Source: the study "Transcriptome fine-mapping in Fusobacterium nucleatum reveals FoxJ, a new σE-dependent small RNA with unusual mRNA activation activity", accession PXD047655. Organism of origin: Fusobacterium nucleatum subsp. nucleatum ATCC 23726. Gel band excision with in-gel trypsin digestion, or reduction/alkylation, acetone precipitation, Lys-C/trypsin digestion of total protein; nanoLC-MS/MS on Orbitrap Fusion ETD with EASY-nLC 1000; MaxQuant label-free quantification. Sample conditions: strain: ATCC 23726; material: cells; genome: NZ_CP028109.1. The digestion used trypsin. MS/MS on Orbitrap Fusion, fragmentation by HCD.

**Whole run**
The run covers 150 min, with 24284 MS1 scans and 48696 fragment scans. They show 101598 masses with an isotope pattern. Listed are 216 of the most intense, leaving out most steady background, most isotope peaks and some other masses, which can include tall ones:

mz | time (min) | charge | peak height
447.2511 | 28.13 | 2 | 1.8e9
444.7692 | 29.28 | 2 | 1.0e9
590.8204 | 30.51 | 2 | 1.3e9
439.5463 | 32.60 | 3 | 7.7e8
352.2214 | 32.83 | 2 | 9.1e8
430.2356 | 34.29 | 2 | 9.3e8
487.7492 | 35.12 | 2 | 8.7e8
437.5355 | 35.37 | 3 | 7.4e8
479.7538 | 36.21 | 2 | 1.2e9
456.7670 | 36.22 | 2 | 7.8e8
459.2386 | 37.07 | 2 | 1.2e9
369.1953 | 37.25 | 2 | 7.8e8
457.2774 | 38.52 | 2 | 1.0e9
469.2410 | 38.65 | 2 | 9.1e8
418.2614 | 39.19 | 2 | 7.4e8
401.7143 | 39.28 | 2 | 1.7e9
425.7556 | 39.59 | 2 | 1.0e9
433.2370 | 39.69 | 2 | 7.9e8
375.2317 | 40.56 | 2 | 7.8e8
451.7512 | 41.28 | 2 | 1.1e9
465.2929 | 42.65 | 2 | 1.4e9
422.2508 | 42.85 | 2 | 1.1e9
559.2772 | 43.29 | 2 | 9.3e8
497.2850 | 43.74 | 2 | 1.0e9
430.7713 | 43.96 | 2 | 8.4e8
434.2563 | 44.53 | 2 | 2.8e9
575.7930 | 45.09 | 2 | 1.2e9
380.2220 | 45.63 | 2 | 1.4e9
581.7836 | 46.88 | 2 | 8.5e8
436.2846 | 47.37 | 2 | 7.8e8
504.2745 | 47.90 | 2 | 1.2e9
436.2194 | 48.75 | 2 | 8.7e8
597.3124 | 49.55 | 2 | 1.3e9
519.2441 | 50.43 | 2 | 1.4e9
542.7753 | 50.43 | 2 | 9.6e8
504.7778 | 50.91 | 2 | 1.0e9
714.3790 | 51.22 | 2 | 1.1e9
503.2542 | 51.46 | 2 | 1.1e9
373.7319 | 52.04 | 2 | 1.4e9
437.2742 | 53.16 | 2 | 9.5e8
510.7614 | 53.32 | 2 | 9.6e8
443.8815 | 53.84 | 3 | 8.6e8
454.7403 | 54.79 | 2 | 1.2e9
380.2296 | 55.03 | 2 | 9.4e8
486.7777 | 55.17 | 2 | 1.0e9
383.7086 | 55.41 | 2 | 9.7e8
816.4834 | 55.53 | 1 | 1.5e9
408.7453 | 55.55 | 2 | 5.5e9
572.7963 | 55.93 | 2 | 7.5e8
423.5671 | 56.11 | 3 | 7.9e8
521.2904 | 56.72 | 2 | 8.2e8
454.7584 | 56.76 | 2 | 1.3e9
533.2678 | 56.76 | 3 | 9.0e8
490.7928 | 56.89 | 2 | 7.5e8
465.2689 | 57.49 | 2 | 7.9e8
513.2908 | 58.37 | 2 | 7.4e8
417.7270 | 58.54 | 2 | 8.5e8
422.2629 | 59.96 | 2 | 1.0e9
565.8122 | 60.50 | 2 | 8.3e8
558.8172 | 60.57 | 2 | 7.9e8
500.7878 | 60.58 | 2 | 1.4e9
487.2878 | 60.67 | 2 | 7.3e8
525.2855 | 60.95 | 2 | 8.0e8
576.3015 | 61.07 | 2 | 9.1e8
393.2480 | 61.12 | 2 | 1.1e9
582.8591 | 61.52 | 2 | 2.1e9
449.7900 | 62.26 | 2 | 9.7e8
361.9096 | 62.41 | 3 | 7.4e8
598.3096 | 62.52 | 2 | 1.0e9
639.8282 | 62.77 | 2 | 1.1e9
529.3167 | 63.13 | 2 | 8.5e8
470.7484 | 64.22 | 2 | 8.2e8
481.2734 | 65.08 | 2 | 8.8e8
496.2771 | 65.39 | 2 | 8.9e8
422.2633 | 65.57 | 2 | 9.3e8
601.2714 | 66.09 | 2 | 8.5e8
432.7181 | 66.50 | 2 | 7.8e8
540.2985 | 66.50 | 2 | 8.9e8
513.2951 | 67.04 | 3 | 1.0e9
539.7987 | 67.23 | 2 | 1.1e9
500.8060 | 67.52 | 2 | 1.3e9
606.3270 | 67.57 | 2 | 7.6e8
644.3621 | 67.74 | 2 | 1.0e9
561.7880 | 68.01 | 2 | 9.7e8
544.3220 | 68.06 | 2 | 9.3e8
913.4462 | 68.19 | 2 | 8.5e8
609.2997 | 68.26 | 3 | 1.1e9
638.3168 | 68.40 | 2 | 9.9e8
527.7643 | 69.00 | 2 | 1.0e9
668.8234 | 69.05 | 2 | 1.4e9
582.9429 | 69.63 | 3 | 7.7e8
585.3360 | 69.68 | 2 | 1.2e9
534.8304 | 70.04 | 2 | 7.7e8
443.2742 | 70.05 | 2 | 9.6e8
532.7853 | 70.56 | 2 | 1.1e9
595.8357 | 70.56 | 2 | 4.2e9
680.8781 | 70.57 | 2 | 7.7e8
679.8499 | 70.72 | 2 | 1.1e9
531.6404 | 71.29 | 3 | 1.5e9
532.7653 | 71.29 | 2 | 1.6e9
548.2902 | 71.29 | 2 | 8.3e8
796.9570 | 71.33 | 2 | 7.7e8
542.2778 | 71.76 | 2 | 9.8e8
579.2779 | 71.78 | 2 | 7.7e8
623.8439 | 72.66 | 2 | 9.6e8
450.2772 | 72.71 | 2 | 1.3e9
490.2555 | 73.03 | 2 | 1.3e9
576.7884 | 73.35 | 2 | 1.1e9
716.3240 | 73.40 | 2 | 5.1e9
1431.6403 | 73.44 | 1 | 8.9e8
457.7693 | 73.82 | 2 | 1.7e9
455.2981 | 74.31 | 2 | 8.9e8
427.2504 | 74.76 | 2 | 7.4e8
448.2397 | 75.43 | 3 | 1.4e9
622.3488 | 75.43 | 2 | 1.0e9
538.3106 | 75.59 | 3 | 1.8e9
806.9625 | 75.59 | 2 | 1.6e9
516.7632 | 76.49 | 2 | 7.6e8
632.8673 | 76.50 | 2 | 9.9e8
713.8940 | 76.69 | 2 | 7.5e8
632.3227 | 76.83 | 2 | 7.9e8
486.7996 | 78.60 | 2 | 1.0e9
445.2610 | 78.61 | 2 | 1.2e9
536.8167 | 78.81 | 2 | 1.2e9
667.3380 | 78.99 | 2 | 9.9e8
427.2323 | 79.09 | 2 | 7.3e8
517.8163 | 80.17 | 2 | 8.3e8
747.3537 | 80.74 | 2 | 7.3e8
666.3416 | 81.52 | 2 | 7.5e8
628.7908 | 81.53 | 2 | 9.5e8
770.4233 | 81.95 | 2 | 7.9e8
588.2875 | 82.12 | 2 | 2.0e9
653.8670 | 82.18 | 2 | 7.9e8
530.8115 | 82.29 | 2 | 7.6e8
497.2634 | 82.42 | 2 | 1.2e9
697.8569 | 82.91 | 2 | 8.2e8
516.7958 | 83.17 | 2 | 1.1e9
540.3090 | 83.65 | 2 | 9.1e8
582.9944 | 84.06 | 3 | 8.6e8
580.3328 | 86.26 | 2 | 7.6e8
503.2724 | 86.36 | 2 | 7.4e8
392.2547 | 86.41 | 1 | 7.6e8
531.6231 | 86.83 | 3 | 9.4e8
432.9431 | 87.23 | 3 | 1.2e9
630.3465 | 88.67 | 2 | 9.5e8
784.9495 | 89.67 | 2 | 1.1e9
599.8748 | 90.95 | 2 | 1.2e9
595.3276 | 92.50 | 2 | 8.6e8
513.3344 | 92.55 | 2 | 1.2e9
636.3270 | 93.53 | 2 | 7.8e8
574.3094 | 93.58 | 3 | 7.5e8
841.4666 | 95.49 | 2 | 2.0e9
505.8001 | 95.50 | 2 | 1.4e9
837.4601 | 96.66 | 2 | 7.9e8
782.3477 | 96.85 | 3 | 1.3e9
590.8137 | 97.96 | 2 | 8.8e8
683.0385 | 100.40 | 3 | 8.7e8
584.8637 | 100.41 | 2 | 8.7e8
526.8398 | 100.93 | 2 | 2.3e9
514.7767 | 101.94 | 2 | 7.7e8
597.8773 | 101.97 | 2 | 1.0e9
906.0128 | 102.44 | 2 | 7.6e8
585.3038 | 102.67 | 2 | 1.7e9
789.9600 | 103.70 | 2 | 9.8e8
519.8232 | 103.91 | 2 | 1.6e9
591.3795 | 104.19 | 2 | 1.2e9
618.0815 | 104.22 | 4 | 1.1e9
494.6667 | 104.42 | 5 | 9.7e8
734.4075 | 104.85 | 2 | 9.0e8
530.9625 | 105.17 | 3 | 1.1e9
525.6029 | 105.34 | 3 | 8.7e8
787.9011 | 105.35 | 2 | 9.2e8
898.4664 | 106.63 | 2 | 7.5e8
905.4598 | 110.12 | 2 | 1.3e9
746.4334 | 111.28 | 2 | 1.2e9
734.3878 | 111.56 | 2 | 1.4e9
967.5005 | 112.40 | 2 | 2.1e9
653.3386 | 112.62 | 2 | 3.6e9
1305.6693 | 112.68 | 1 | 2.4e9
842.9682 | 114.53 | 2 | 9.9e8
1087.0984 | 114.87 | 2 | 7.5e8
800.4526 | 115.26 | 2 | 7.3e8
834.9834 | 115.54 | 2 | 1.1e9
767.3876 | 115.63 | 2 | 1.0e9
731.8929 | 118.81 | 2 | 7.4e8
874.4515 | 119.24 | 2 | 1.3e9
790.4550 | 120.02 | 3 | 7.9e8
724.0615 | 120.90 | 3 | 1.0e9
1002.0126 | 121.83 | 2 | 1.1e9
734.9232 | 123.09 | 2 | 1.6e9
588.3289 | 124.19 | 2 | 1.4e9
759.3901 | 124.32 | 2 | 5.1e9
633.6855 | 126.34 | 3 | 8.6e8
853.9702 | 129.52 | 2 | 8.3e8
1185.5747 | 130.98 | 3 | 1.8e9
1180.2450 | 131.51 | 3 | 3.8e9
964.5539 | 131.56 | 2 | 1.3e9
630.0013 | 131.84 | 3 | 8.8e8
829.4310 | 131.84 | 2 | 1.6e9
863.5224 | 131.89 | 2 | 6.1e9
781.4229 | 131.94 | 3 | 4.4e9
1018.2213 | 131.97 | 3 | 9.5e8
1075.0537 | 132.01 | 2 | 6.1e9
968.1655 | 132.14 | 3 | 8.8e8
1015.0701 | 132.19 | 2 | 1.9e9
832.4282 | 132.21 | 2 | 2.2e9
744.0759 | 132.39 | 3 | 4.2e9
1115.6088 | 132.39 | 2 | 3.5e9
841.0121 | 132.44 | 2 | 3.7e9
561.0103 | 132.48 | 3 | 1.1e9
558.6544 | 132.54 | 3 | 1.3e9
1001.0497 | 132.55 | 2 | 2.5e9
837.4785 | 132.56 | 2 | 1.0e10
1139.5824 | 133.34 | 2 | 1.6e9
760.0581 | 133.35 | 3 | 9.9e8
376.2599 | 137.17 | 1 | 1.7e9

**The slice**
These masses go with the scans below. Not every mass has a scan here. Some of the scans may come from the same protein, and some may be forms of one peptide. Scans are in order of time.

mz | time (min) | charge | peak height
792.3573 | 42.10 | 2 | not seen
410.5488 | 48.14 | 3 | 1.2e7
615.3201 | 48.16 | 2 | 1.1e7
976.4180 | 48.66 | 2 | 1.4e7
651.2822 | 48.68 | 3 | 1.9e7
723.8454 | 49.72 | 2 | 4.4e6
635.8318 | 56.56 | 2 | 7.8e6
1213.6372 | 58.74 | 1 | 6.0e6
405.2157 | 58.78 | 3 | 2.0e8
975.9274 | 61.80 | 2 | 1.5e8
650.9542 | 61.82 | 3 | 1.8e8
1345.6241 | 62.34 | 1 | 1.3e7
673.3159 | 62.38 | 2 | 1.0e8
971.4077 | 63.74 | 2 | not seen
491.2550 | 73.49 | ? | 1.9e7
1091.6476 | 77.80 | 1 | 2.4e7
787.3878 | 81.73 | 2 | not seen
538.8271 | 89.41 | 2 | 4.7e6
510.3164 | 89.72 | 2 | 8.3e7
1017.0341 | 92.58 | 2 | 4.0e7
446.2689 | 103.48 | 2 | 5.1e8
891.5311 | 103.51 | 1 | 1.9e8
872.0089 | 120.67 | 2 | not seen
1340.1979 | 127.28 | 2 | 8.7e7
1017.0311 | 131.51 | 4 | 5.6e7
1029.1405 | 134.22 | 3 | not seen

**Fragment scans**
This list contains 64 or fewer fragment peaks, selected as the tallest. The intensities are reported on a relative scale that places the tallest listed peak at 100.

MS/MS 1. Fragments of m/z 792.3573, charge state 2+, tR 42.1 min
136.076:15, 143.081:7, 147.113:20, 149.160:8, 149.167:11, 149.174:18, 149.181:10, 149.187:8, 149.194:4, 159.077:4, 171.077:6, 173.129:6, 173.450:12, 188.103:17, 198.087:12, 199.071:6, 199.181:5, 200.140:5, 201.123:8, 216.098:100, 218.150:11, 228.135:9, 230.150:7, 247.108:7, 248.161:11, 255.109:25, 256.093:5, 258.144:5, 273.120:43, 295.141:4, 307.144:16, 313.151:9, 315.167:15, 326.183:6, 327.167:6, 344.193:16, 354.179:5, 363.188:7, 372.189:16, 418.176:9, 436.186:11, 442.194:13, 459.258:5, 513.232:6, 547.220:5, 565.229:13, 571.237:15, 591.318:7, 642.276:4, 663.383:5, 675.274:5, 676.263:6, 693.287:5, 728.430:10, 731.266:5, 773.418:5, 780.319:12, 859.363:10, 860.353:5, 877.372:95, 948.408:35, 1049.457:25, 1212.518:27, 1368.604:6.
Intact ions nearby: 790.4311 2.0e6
Putative peptide: NTGVYTAPSQEEC[Carbamidomethyl]K (prob. 99%)
Protein: Periplasmic binding protein (HMPREF0397_0129, D5RA94)
Matched peaks:
Y immonium	136.076
y1	147.113
TG internal	159.077
a2	188.103
b2-H2O	198.087
b2-NH3	199.071
b2	216.098
b3-H2O	255.109
b3-NH3	256.093
TGV internal	258.144
b3	273.120
PSQ-H2O internal	295.141
y2	307.144
PSQ internal	313.151
a4	344.193
b4-H2O	354.179
b4	372.189
y3-H2O	418.176
y3	436.186
PSQE internal	442.194
y4-H2O	547.220
y4	565.229
PSQEE internal	571.237
y5-H2O	675.274
y5-NH3	676.263
y5	693.287
PSQEEC[Carbamidomethyl] internal	731.266
y6	780.319
y7-H2O	859.363
y7-NH3	860.353
y7	877.372
y8	948.408
y9	1049.457
y10	1212.518
y12	1368.604

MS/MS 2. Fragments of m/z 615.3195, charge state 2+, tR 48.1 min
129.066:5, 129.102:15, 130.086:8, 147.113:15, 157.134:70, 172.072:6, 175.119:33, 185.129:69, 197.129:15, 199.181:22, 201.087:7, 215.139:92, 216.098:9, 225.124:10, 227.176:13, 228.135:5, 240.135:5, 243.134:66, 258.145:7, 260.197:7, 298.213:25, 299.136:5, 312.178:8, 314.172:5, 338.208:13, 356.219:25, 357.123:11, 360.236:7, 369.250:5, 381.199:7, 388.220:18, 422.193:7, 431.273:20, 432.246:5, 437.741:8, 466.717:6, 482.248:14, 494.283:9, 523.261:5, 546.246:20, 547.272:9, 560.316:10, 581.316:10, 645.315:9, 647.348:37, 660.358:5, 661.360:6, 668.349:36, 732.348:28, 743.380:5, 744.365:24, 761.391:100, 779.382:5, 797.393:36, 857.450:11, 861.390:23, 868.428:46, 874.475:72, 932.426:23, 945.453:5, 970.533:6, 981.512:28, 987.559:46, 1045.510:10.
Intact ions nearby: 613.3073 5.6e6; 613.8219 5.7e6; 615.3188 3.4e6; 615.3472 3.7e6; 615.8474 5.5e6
Putative peptide: AILAESVSM[Oxidation]HR (prob. 99%)
Protein: Acetate kinase (ackA, Q8RED7)
Matched peaks:
a2	157.134
y1	175.119
b2	185.129
b3	298.213
y2	312.178
LAE internal	314.172
b4	369.250
y7-H2O++	422.193
y8++	466.717
y4-CH4SO	482.248
y9++	523.261
y4	546.246
y5-CH4SO	581.316
y5	645.315
y6-CH4SO	668.349
y6	732.348
y7-CH4SO	797.393
y7	861.390
y8-CH4SO	868.428
y8	932.426
y9-CH4SO	981.512
y9	1045.510

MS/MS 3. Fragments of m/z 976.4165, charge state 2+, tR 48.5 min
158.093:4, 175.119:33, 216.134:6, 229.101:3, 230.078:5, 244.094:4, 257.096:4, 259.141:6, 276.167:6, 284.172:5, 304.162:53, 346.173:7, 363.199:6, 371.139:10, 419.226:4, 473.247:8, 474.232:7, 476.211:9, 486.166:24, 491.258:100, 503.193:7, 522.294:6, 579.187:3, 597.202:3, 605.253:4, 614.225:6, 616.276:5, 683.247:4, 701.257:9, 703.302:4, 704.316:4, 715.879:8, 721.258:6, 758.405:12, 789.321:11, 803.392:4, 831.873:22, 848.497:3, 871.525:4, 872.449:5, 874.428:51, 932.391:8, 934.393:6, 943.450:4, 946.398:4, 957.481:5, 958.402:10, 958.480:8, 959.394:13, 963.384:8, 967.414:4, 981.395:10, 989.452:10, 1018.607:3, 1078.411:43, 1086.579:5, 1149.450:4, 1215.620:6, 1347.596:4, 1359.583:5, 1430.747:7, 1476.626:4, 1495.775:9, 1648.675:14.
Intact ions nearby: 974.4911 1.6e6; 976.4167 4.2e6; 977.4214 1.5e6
Putative peptide: SSDC[Carbamidomethyl]RDLEN[Deamidated]AVVEGDER (prob. 99%)
Protein: Acetate kinase (ackA, Q8RED7)
Matched peaks:
y1-NH3	158.093
y1	175.119
y2	304.162
y4	476.211
y5	605.253
y6	704.316
b6	721.258
y7	803.392
y14++	831.873
y8	874.428
b8	963.384
precursor-H2O++	967.414
y9	989.452
b9	1078.411
b10	1149.450
b12	1347.596
b13	1476.626
b15	1648.675

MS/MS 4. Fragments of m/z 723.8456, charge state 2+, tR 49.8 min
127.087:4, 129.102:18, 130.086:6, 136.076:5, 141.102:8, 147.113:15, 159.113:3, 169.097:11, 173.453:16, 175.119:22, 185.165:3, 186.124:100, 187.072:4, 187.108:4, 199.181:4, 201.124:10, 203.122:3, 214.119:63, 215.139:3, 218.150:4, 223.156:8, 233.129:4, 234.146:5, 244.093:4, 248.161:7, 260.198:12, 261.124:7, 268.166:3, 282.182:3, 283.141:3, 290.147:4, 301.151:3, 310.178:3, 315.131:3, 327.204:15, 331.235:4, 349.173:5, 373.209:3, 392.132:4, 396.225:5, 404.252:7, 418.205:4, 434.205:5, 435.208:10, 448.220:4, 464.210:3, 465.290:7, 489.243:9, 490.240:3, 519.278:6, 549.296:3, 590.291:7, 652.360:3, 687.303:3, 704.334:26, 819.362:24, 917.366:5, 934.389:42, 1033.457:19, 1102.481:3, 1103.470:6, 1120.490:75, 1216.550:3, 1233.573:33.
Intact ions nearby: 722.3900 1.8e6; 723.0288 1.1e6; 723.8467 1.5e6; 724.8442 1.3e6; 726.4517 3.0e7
Putative peptide: NVISVDDNTAQDR (prob. 99%)
Protein: Periplasmic binding protein (HMPREF0397_0129, D5RA94)
Matched peaks:
SV-CO internal	159.113
SV-H2O internal	169.097
y1	175.119
a2	186.124
SV internal	187.108
IS internal	201.124
b2	214.119
QD internal	244.093
TAQ-H2O internal	283.141
y2	290.147
TAQ internal	301.151
b3-NH3	310.178
AQD internal	315.131
b3	327.204
b4-H2O	396.225
y3	418.205
y4	489.243
y5	590.291
y6-NH3	687.303
y6	704.334
y7	819.362
y8-NH3	917.366
y8	934.389
y9	1033.457
y10-H2O	1102.481
y10-NH3	1103.470
y10	1120.490
y11-NH3	1216.550
y11	1233.573

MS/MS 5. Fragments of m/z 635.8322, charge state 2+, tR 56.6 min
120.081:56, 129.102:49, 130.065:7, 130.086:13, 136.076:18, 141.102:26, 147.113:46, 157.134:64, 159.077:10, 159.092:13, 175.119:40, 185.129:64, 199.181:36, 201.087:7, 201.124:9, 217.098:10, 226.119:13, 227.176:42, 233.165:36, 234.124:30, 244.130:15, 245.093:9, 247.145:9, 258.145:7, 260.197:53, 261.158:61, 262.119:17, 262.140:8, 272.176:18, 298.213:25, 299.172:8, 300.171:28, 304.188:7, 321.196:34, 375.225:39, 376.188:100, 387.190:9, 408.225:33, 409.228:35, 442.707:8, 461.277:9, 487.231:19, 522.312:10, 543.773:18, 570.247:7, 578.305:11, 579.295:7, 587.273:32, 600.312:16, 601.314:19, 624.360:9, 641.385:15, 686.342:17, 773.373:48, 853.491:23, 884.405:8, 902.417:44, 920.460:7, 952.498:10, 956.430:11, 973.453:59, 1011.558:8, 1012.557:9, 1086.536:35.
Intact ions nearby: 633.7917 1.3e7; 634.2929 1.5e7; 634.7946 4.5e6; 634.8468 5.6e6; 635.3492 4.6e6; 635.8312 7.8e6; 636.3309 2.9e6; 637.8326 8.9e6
Relative to scan 2, this peptide measures about 41.03 Da heavier. The peaks in common include scan 2's b2, b3 and y1. Shifted by that mass: that scan's y4 to 587.273, y5 to 686.342, y6 to 773.373, y7 to 902.417, y8 to 973.453.
Putative peptide: AILAESVSMH[Carbamidomethyl]R (prob. 70%)
Protein: Acetate kinase (ackA, Q8RED7), if the peptide is right
Matched peaks:
a2	157.134
y1	175.119
b2	185.129
b3	298.213
y6++	387.190
y7-H2O++	442.707
y8++	487.231
y9++	543.773
y4-NH3	570.247
y4	587.273
y10++	600.312
y5	686.342
y6	773.373
y7-H2O	884.405
y7	902.417
y8-NH3	956.430
y8	973.453
y9	1086.536

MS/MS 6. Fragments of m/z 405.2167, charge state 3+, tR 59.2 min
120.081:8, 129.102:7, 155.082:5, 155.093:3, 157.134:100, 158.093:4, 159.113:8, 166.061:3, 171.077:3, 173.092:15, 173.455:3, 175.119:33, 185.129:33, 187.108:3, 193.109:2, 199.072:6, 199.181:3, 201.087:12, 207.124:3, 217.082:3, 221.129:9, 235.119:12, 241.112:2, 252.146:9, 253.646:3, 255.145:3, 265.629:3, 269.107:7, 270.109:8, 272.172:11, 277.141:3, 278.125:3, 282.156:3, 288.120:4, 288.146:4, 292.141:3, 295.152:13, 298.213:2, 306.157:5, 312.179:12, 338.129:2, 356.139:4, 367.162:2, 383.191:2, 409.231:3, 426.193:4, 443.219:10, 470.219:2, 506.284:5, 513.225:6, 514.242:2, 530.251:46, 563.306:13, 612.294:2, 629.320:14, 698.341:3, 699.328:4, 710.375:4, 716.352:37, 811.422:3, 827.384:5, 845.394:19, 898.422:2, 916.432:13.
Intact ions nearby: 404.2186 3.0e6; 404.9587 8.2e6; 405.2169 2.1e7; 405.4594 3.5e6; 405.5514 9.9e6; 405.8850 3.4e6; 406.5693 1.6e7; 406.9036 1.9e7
Against scan 2, the neutral mass is about 16.00 Da lighter. Shared peaks include that scan's b2, b3, y1 and y2. Moved by the same mass: that scan's y4 to 530.251, y5 to 629.320, y6 to 716.352, y7 to 845.394, y8 to 916.432.
Putative peptide: AILAESVSMHR (prob. 99%)
Protein: Acetate kinase (ackA, Q8RED7)
Matched peaks:
a2	157.134
y1-NH3	158.093
SV-CO internal	159.113
AE-CO internal	173.092
y1	175.119
b2	185.129
SV internal	187.108
ES-H2O internal	199.072
AE internal	201.087
ES internal	217.082
MH-CO internal	241.112
y4++	265.629
MH internal	269.107
AES-H2O internal	270.109
AES internal	288.120
y2-NH3	295.152
b3	298.213
y5-H2O++	306.157
y2	312.179
SMH-H2O internal	338.129
SMH internal	356.139
y3-NH3	426.193
y3	443.219
y4-NH3	513.225
y4	530.251
y5-NH3	612.294
y5	629.320
y6-H2O	698.341
y6-NH3	699.328
y6	716.352
y7-H2O	827.384
y7	845.394
y8-H2O	898.422
y8	916.432

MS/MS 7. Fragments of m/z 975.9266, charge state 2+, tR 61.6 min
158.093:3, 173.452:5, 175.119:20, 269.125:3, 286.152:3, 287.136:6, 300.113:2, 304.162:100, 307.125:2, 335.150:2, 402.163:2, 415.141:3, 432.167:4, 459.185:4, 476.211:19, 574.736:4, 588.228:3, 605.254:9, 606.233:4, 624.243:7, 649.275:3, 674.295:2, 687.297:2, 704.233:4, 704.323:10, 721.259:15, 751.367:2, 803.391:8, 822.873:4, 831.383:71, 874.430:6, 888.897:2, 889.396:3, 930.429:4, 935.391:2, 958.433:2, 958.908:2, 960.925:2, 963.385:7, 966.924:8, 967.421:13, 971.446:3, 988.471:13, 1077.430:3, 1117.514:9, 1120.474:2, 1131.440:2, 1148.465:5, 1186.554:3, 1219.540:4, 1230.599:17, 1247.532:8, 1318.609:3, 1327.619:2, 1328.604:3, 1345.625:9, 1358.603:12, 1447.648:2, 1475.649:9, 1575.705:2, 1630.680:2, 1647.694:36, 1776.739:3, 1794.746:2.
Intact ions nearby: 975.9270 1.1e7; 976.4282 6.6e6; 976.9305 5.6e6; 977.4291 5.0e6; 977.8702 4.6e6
Compared with scan 3, the neutral mass is about 0.98 Da lighter. Shared peaks include that scan's b8, y1, y2, y4, y5, y6, y7 and y8. Moved by the same mass: scan 3's b9 to 1077.430, b10 to 1148.465, b13 to 1475.649, b15 to 1647.694, y9 to 988.471.
Putative peptide: SSDC[Carbamidomethyl]RDLENAVVEGDER (prob. 99%)
Protein: Acetate kinase (ackA, Q8RED7)
Matched peaks:
y1-NH3	158.093
y1	175.119
y2-H2O	286.152
y2-NH3	287.136
y2	304.162
y3-NH3	402.163
DC[Carbamidomethyl]R internal	432.167
y4-NH3	459.185
y4	476.211
b10++	574.736
y5	605.254
b5	606.233
y6-NH3	687.297
b6-NH3	704.233
y6	704.323
b6	721.259
y13++	751.367
y7	803.391
y14-NH3++	822.873
y14++	831.383
y8	874.430
y15++	888.897
y15++ M+1	889.396
a8	935.391
b8	963.385
precursor-H2O++	966.924
precursor-NH3++	967.421
y9-NH3	971.446
y9	988.471
b9	1077.430
y10	1117.514
a10	1120.474
b10-NH3	1131.440
b10	1148.465
a11	1219.540
y11	1230.599
b11	1247.532
y12-H2O	1327.619
b12-H2O	1328.604
y12	1345.625
a13	1447.648
b13	1475.649
b15-NH3	1630.680
b15	1647.694
b16	1776.739

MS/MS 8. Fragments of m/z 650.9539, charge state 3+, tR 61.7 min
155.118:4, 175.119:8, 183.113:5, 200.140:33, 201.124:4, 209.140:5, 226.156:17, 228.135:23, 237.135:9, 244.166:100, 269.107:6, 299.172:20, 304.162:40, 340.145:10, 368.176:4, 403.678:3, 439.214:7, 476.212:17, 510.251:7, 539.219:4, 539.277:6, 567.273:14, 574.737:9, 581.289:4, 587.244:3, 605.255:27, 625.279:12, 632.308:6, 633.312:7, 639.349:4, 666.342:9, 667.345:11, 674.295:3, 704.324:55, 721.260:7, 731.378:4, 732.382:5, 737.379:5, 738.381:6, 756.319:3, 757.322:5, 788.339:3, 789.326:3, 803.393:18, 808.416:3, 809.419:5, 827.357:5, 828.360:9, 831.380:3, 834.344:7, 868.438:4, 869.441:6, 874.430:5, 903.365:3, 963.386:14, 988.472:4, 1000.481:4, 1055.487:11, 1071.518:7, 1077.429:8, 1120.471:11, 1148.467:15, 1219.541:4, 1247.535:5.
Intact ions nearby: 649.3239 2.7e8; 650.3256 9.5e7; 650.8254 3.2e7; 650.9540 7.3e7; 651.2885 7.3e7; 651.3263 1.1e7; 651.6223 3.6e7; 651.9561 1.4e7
Same neutral mass as scan 7, in a different charge state and at about the same time. The peaks in common include that scan's y2, y4, y5, y6, y7, y8, y9 and y14++.
Putative peptide: SSDC[Carbamidomethyl]RDLENAVVEGDER (prob. 99%)
Protein: Acetate kinase (ackA, Q8RED7)
Matched peaks:
y1	175.119
y2	304.162
y4	476.212
b9++	539.219
b10++	574.737
y5-H2O	587.244
y5	605.255
y6	704.324
b6	721.260
y7	803.393
y14++	831.380
b7	834.344
y8	874.430
b8	963.386
y9	988.472
b9	1077.429
a10	1120.471
b10	1148.467
a11	1219.541
b11	1247.535

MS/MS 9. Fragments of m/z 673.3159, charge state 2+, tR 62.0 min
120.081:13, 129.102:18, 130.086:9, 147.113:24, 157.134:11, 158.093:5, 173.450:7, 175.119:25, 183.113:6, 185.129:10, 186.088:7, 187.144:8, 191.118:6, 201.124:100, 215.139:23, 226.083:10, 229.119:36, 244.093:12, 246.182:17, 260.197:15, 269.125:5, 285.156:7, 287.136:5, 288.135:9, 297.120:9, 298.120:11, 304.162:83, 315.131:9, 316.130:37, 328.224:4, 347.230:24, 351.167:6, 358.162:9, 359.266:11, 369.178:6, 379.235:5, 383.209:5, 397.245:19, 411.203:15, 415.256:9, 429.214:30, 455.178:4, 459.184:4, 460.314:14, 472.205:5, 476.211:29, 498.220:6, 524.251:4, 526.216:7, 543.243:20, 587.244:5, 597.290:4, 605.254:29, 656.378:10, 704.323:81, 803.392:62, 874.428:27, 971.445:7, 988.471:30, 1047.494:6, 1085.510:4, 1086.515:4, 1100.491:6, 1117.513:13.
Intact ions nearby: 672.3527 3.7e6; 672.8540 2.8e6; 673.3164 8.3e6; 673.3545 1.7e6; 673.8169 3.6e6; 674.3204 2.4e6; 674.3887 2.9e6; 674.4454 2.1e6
Compared with scan 7, this peptide measures about 605.22 Da lighter. Recurring here: scan 7's y2, y4, y5, y6, y7, y8, y9 and y10. Shifted by that mass: that scan's b8 to 358.162 (b3 here), b9 to 472.205 (b4 here), b10 to 543.243 (b5 here).
Putative peptide: DLENAVVEGDER (prob. 99%)
Protein: Acetate kinase (ackA, Q8RED7)
Matched peaks:
y1-NH3	158.093
y1	175.119
NA internal	186.088
a2	201.124
EN-H2O internal	226.083
b2	229.119
EN internal	244.093
NAV internal	285.156
y2-NH3	287.136
ENA-H2O internal	297.120
y2	304.162
ENA internal	315.131
b3	358.162
b4-NH3	455.178
y4-NH3	459.184
b4	472.205
y4	476.211
b5-NH3	526.216
b5	543.243
y5-H2O	587.244
y5	605.254
y6	704.323
y7	803.392
y8	874.428
y9-NH3	971.445
y9	988.471
y10-NH3	1100.491
y10	1117.513

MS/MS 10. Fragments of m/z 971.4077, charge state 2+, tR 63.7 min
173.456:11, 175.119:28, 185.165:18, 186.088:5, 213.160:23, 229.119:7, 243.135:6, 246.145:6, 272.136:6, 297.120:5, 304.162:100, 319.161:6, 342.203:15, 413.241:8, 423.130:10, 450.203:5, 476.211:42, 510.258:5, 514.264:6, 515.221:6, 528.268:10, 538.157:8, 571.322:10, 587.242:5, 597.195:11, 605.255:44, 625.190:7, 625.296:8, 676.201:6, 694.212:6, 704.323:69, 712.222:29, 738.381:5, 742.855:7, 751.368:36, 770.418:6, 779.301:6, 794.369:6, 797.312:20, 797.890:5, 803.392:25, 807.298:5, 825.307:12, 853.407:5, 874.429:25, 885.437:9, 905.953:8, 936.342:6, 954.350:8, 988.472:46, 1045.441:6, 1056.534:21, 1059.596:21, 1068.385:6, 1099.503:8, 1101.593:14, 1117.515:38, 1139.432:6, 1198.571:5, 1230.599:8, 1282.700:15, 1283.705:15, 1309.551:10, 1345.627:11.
Relative to scan 7, this peptide measures about 9.04 Da lighter. Shared peaks include scan 7's y6, y7, y8, y9, y10, y11, y12 and y13++. Shifted by that mass: scan 7's b5 to 597.195, b6 to 712.222, b8 to 954.350, b9 to 1068.385, b10 to 1139.432.
Putative peptide: SSDC[Trioxidation]RDLENAVVEGDER (prob. 85%)
Protein: Acetate kinase (ackA, Q8RED7)
Matched peaks:
y1	175.119
NA internal	186.088
DL internal	229.119
LE internal	243.135
RD internal	272.136
y2	304.162
DC[Trioxidation]R internal	423.130
y4	476.211
RDLE internal	514.264
DC[Trioxidation]RD internal	538.157
y5-H2O	587.242
b5	597.195
y5	605.255
b6-H2O	694.212
y6	704.323
b6	712.222
y13-NH3++	742.855
y13++	751.368
a7	797.312
y7	803.392
b7-H2O	807.298
b7	825.307
y8	874.429
b8-H2O	936.342
b8	954.350
y9	988.472
b9	1068.385
y10-H2O	1099.503
y10	1117.515
b10	1139.432
y11	1230.599
y12	1345.627

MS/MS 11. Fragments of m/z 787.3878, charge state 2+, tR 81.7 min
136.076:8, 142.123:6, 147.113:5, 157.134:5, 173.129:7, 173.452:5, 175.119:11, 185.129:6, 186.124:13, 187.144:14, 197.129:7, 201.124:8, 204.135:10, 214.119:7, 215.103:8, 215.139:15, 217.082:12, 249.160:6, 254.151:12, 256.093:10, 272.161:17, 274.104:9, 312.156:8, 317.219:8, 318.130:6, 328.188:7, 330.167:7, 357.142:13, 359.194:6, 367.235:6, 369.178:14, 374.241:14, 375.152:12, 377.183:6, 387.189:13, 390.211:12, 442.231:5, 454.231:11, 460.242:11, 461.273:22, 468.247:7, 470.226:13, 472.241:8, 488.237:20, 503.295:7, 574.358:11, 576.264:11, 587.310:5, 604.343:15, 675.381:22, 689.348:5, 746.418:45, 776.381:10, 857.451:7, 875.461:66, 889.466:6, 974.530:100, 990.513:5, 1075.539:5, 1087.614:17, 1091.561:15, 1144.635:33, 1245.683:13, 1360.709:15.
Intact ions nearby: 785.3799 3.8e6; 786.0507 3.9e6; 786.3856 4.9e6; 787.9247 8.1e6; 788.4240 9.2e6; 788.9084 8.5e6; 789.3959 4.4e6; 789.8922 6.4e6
Putative peptide: NVYITTGFC[Carbamidomethyl]SGGLGK (prob. 90%)
Protein: Periplasmic binding protein (HMPREF0397_0129, D5RA94)
Matched peaks:
Y immonium	136.076
y1	147.113
a2	186.124
y2	204.135
b2	214.119
y3	317.219
y4	374.241
b3	377.183

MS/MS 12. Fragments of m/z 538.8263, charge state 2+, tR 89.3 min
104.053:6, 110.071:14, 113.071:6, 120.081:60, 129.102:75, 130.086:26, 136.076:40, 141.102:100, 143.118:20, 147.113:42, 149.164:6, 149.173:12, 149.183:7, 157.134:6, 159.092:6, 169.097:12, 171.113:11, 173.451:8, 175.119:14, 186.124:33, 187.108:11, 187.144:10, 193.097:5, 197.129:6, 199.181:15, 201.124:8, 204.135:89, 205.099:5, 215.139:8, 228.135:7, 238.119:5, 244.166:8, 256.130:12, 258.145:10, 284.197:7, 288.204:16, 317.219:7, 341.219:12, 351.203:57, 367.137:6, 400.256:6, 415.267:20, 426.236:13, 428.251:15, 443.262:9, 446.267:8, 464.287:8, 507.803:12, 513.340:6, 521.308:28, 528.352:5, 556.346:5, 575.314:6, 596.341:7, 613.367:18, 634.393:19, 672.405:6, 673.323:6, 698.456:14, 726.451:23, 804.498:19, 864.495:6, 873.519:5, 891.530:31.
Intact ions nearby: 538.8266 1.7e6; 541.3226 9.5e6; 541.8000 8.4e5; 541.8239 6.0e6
Putative peptide: [Carbamidomethyl]-KSGILGLFGK (prob. 55%); K[Carbamidomethyl]SGILGLFGK (prob. 35%)
Too few site-determining ions to place the modification firmly.
Protein: Acetate kinase (ackA, Q8RED7)
Matched peaks under the best match:
F immonium	120.081
y1-H2O	129.102
y1-NH3	130.086
GI-CO internal	143.118
y1	147.113
GI internal	171.113
b1	186.124
y2-NH3	187.108
y2	204.135
FG internal	205.099
b2-NH3	256.130
SGI internal	258.145
GIL internal	284.197
GILG internal	341.219
y3	351.203
a4	415.267
b4-NH3	426.236
b4	443.262
y9++	446.267
y4	464.287
y5	521.308
a5	528.352
b5	556.346
b6-NH3	596.341
b6	613.367
y6	634.393
a7	698.456
b7	726.451
y8	804.498
b8	873.519
y9	891.530

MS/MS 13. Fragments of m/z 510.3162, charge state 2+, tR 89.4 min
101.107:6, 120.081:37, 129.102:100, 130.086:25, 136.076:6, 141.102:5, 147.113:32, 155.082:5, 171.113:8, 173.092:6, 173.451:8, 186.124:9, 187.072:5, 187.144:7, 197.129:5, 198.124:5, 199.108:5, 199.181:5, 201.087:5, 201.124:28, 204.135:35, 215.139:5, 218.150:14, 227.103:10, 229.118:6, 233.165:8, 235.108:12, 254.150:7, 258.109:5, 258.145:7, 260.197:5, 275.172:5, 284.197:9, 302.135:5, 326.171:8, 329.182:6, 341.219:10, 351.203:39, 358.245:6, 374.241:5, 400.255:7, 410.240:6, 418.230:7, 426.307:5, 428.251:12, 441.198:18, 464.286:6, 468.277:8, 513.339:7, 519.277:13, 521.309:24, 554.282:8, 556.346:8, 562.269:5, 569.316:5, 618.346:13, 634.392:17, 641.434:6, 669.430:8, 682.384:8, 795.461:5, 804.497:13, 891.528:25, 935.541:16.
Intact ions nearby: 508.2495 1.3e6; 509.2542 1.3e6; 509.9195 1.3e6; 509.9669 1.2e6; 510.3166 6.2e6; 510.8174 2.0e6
Putative peptide: KSGILGLFGK (prob. 99%)
Protein: Acetate kinase (ackA, Q8RED7)
Matched peaks:
a1	101.107
F immonium	120.081
y1-H2O	129.102
y1-NH3	130.086
y1	147.113
y2-H2O	186.124
b2-H2O	198.124
b2-NH3	199.108
y2	204.135
SGI internal	258.145
GIL internal	284.197
GILG internal	341.219
y3	351.203
y7++	374.241
y4	464.286
y5	521.309
b6	556.346
y6	634.392
a7	641.434
b7	669.430
y8	804.497
y9	891.528

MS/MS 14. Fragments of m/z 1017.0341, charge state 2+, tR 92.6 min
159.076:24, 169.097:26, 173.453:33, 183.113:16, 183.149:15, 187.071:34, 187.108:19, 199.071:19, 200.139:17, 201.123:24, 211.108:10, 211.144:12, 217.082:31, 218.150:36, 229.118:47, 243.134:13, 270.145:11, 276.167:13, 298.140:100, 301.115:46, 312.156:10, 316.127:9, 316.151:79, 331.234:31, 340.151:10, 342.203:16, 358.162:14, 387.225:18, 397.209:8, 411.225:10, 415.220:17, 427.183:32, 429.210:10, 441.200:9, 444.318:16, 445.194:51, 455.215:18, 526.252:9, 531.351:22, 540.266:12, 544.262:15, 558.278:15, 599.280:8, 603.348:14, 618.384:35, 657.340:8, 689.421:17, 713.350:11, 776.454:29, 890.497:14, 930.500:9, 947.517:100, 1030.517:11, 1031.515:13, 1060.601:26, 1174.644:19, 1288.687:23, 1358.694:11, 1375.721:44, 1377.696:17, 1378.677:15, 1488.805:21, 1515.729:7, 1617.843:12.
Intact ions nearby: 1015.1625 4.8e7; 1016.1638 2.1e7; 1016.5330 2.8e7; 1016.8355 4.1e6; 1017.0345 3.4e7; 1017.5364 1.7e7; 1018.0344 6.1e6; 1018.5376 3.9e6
Putative peptide: unknown
Some peaks fit a peptide that may have been co-isolated: VSEVELSNNIGNSASSLLAK [z=2] - b2 187.108, y2 218.150, b3 316.151, y3 331.234, b4 415.220, y4 444.318, y5 531.351, b5 544.262, y6 618.384, y7 689.421, y8 776.454, y9 890.497, y10 947.517, y11 1060.601, y12 1174.644, y13 1288.687, y14 1375.721, y15 1488.805, y16 1617.843

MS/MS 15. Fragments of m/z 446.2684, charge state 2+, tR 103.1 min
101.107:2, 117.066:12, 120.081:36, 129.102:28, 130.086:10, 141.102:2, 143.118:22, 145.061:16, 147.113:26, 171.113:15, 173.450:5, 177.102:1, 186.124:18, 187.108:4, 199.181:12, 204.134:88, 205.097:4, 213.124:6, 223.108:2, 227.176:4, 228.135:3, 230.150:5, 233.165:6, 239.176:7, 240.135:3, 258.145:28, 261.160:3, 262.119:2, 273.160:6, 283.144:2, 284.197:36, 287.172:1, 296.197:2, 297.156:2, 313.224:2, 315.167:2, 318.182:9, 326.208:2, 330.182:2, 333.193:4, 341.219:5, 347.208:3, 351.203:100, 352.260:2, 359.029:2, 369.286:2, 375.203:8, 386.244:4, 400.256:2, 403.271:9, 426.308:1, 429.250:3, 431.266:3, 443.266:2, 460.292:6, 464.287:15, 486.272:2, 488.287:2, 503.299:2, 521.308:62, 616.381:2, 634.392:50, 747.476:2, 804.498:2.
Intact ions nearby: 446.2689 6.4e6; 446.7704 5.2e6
Relative to scan 13, the neutral mass is about 128.10 Da lighter. Shared peaks include scan 13's y1, y2, y3, y4, y5, y6 and y8.
Putative peptide: SGILGLFGK (prob. 99%)
Protein: Acetate kinase (ackA, Q8RED7)
Matched peaks:
K immonium	101.107
a2	117.066
F immonium	120.081
y1-H2O	129.102
y1-NH3	130.086
GI-CO internal	143.118
b2	145.061
y1	147.113
GI internal	171.113
FG-CO internal	177.102
y2-H2O	186.124
y2-NH3	187.108
IL-CO internal	199.181
y2	204.134
FG internal	205.097
IL internal	227.176
a3	230.150
b3-H2O	240.135
b3	258.145
y5++	261.160
GIL internal	284.197
GLF internal	318.182
y3-H2O	333.193
GILG internal	341.219
y3	351.203
GLFG internal	375.203
LGLF internal	431.266
y4	464.287
y5	521.308
y6	634.392
y7	747.476
y8	804.498

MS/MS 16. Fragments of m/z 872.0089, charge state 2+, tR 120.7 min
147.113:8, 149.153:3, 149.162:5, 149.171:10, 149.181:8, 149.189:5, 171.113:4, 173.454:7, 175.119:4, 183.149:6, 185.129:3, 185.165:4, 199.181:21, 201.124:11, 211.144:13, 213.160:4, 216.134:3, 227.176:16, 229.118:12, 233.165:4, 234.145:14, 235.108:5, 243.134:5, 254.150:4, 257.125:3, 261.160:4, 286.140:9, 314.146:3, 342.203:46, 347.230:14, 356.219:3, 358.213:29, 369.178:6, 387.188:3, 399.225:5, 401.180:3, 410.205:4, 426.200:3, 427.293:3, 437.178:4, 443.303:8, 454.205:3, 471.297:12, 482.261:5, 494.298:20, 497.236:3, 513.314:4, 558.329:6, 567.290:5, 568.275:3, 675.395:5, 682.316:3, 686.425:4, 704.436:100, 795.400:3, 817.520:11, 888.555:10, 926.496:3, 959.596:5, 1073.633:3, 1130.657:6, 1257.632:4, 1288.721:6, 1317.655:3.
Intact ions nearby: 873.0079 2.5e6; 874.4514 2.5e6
Putative peptide: ILDLGTGNAAIPLFLSK (prob. 99%)
Protein: Methyltransferase small domain-containing protein (HMPREF0397_1385, D5RDV0)
Matched peaks:
y1	147.113
LG internal	171.113
IP-CO internal	183.149
AI internal	185.129
a2	199.181
LS internal	201.124
IP internal	211.144
y2-H2O	216.134
b2	227.176
LD internal	229.118
LF-CO internal	233.165
y2	234.145
NAA internal	257.125
LF internal	261.160
DLG internal	286.140
GNAA internal	314.146
b3	342.203
y3	347.230
PLF internal	358.213
DLGT internal	387.188
LDLG internal	399.225
y9-H2O++	471.297
y4	494.298
PLFLS internal	558.329
y6-H2O	686.425
y6	704.436
y7	817.520
y8	888.555
b10	926.496
y9	959.596
y10	1073.633
y11	1130.657
y13	1288.721

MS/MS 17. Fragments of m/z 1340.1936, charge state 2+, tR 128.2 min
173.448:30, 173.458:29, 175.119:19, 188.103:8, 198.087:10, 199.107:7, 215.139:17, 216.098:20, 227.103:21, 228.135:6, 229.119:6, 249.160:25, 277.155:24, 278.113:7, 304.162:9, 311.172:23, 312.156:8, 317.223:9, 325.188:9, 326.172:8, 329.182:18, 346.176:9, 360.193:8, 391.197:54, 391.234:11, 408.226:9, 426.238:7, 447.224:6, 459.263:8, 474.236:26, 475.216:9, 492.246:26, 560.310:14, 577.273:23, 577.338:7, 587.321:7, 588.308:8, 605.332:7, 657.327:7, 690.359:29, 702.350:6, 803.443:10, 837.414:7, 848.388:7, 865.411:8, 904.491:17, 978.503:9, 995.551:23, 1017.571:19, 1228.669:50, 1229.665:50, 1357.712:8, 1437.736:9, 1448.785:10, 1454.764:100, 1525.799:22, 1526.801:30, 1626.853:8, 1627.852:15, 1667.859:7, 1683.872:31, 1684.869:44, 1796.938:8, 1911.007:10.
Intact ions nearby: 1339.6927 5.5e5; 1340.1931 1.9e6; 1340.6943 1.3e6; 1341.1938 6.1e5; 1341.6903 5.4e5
Putative peptide: no confident match
Some peaks fit a peptide that may have been co-isolated: YLNTLYNLGTAPEPNLTILWSER [z=2] - y1 175.119, b2 277.155, y2 304.162, b3 391.197, b4 492.246, y4 577.273, b5 605.332, y5 690.359, y6 803.443, y7 904.491, y8 1017.571, y10 1228.669, y11 1357.712, y12 1454.764, y13 1525.799, y14 1626.853, y15 1683.872, y17 1911.007

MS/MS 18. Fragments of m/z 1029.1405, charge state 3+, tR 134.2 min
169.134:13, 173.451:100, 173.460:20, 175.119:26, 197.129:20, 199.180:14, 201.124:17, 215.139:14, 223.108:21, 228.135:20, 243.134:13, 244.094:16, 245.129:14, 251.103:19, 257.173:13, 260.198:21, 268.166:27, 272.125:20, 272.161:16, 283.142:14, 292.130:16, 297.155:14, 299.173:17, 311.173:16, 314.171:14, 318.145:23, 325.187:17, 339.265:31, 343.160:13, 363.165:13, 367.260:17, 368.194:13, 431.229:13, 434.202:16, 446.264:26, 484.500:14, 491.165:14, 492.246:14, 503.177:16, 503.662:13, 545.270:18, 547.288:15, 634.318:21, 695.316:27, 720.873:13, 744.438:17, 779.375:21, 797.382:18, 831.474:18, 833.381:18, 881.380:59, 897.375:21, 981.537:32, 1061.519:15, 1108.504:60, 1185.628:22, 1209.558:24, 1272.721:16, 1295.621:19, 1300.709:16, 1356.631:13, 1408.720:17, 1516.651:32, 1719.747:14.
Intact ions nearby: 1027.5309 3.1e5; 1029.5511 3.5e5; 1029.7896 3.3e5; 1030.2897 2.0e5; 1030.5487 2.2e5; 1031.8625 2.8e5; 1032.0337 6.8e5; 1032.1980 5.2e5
Putative peptide: SYIGAYAAIM[Oxidation]GGVDAIC[Carbamidomethyl]FTGGIGENSSMTR (prob. 90%)
Protein: Acetate kinase (ackA, Q8RED7)
Matched peaks:
y1	175.119
a2	223.108
GGI internal	228.135
b2	251.103
GVD internal	272.125
GAY internal	292.130
GVDA internal	343.160
GAYA internal	363.165
b5	492.246
y6	695.316
b8-H2O	779.375
b8	797.382
y8	881.380
y11	1108.504
y12	1209.558
y13	1356.631
y14	1516.651

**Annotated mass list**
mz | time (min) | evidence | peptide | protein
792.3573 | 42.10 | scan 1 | NTGVYTAPSQEEC[Carbamidomethyl]K | Periplasmic binding protein (D5RA94)
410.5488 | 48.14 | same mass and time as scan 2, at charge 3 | AILAESVSM[Oxidation]HR | ackA
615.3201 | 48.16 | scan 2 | AILAESVSM[Oxidation]HR | ackA
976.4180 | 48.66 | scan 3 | SSDC[Carbamidomethyl]RDLEN[Deamidated]AVVEGDER | ackA
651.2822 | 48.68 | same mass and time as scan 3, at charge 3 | SSDC[Carbamidomethyl]RDLEN[Deamidated]AVVEGDER | ackA
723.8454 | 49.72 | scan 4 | NVISVDDNTAQDR | Periplasmic binding protein (D5RA94)
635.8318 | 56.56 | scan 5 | AILAESVSMH[Carbamidomethyl]R (uncertain) | ackA, if the peptide is right
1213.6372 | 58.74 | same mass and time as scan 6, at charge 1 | AILAESVSMHR | ackA
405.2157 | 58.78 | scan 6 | AILAESVSMHR | ackA
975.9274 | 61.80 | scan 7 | SSDC[Carbamidomethyl]RDLENAVVEGDER | ackA
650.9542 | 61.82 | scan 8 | SSDC[Carbamidomethyl]RDLENAVVEGDER | ackA
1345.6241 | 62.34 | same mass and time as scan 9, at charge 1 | DLENAVVEGDER | ackA
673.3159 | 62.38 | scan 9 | DLENAVVEGDER | ackA
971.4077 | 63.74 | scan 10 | SSDC[Trioxidation]RDLENAVVEGDER | ackA
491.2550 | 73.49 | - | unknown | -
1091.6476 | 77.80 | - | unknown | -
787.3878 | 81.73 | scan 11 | NVYITTGFC[Carbamidomethyl]SGGLGK | Periplasmic binding protein (D5RA94)
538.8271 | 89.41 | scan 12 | [Carbamidomethyl]-KSGILGLFGK (site uncertain) | ackA
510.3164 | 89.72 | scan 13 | KSGILGLFGK | ackA
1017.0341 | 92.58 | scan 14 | unknown | -
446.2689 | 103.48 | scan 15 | SGILGLFGK | ackA
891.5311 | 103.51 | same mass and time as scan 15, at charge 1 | SGILGLFGK | ackA
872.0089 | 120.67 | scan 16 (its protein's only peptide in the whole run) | ILDLGTGNAAIPLFLSK | Methyltransferase small domain-containing protein (D5RDV0) (rests on one peptide)
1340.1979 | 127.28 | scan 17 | unknown | -
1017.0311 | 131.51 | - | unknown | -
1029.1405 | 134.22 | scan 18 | SYIGAYAAIM[Oxidation]GGVDAIC[Carbamidomethyl]FTGGIGENSSMTR | ackA

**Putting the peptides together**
- Scans 1, 4 and 11: 3 peptides of Periplasmic binding protein (HMPREF0397_0129, D5RA94). These scans cover residues 62-74, 250-263 and 285-299 of its 344 residues.
- Scans 2, 3, 6, 7, 8, 9, 10, 12, 13, 15 and 18: 6 peptides of Acetate kinase (ackA, Q8RED7). These scans cover residues 271-308 and 311-340 of its 398 residues. Scan 5 may belong here too.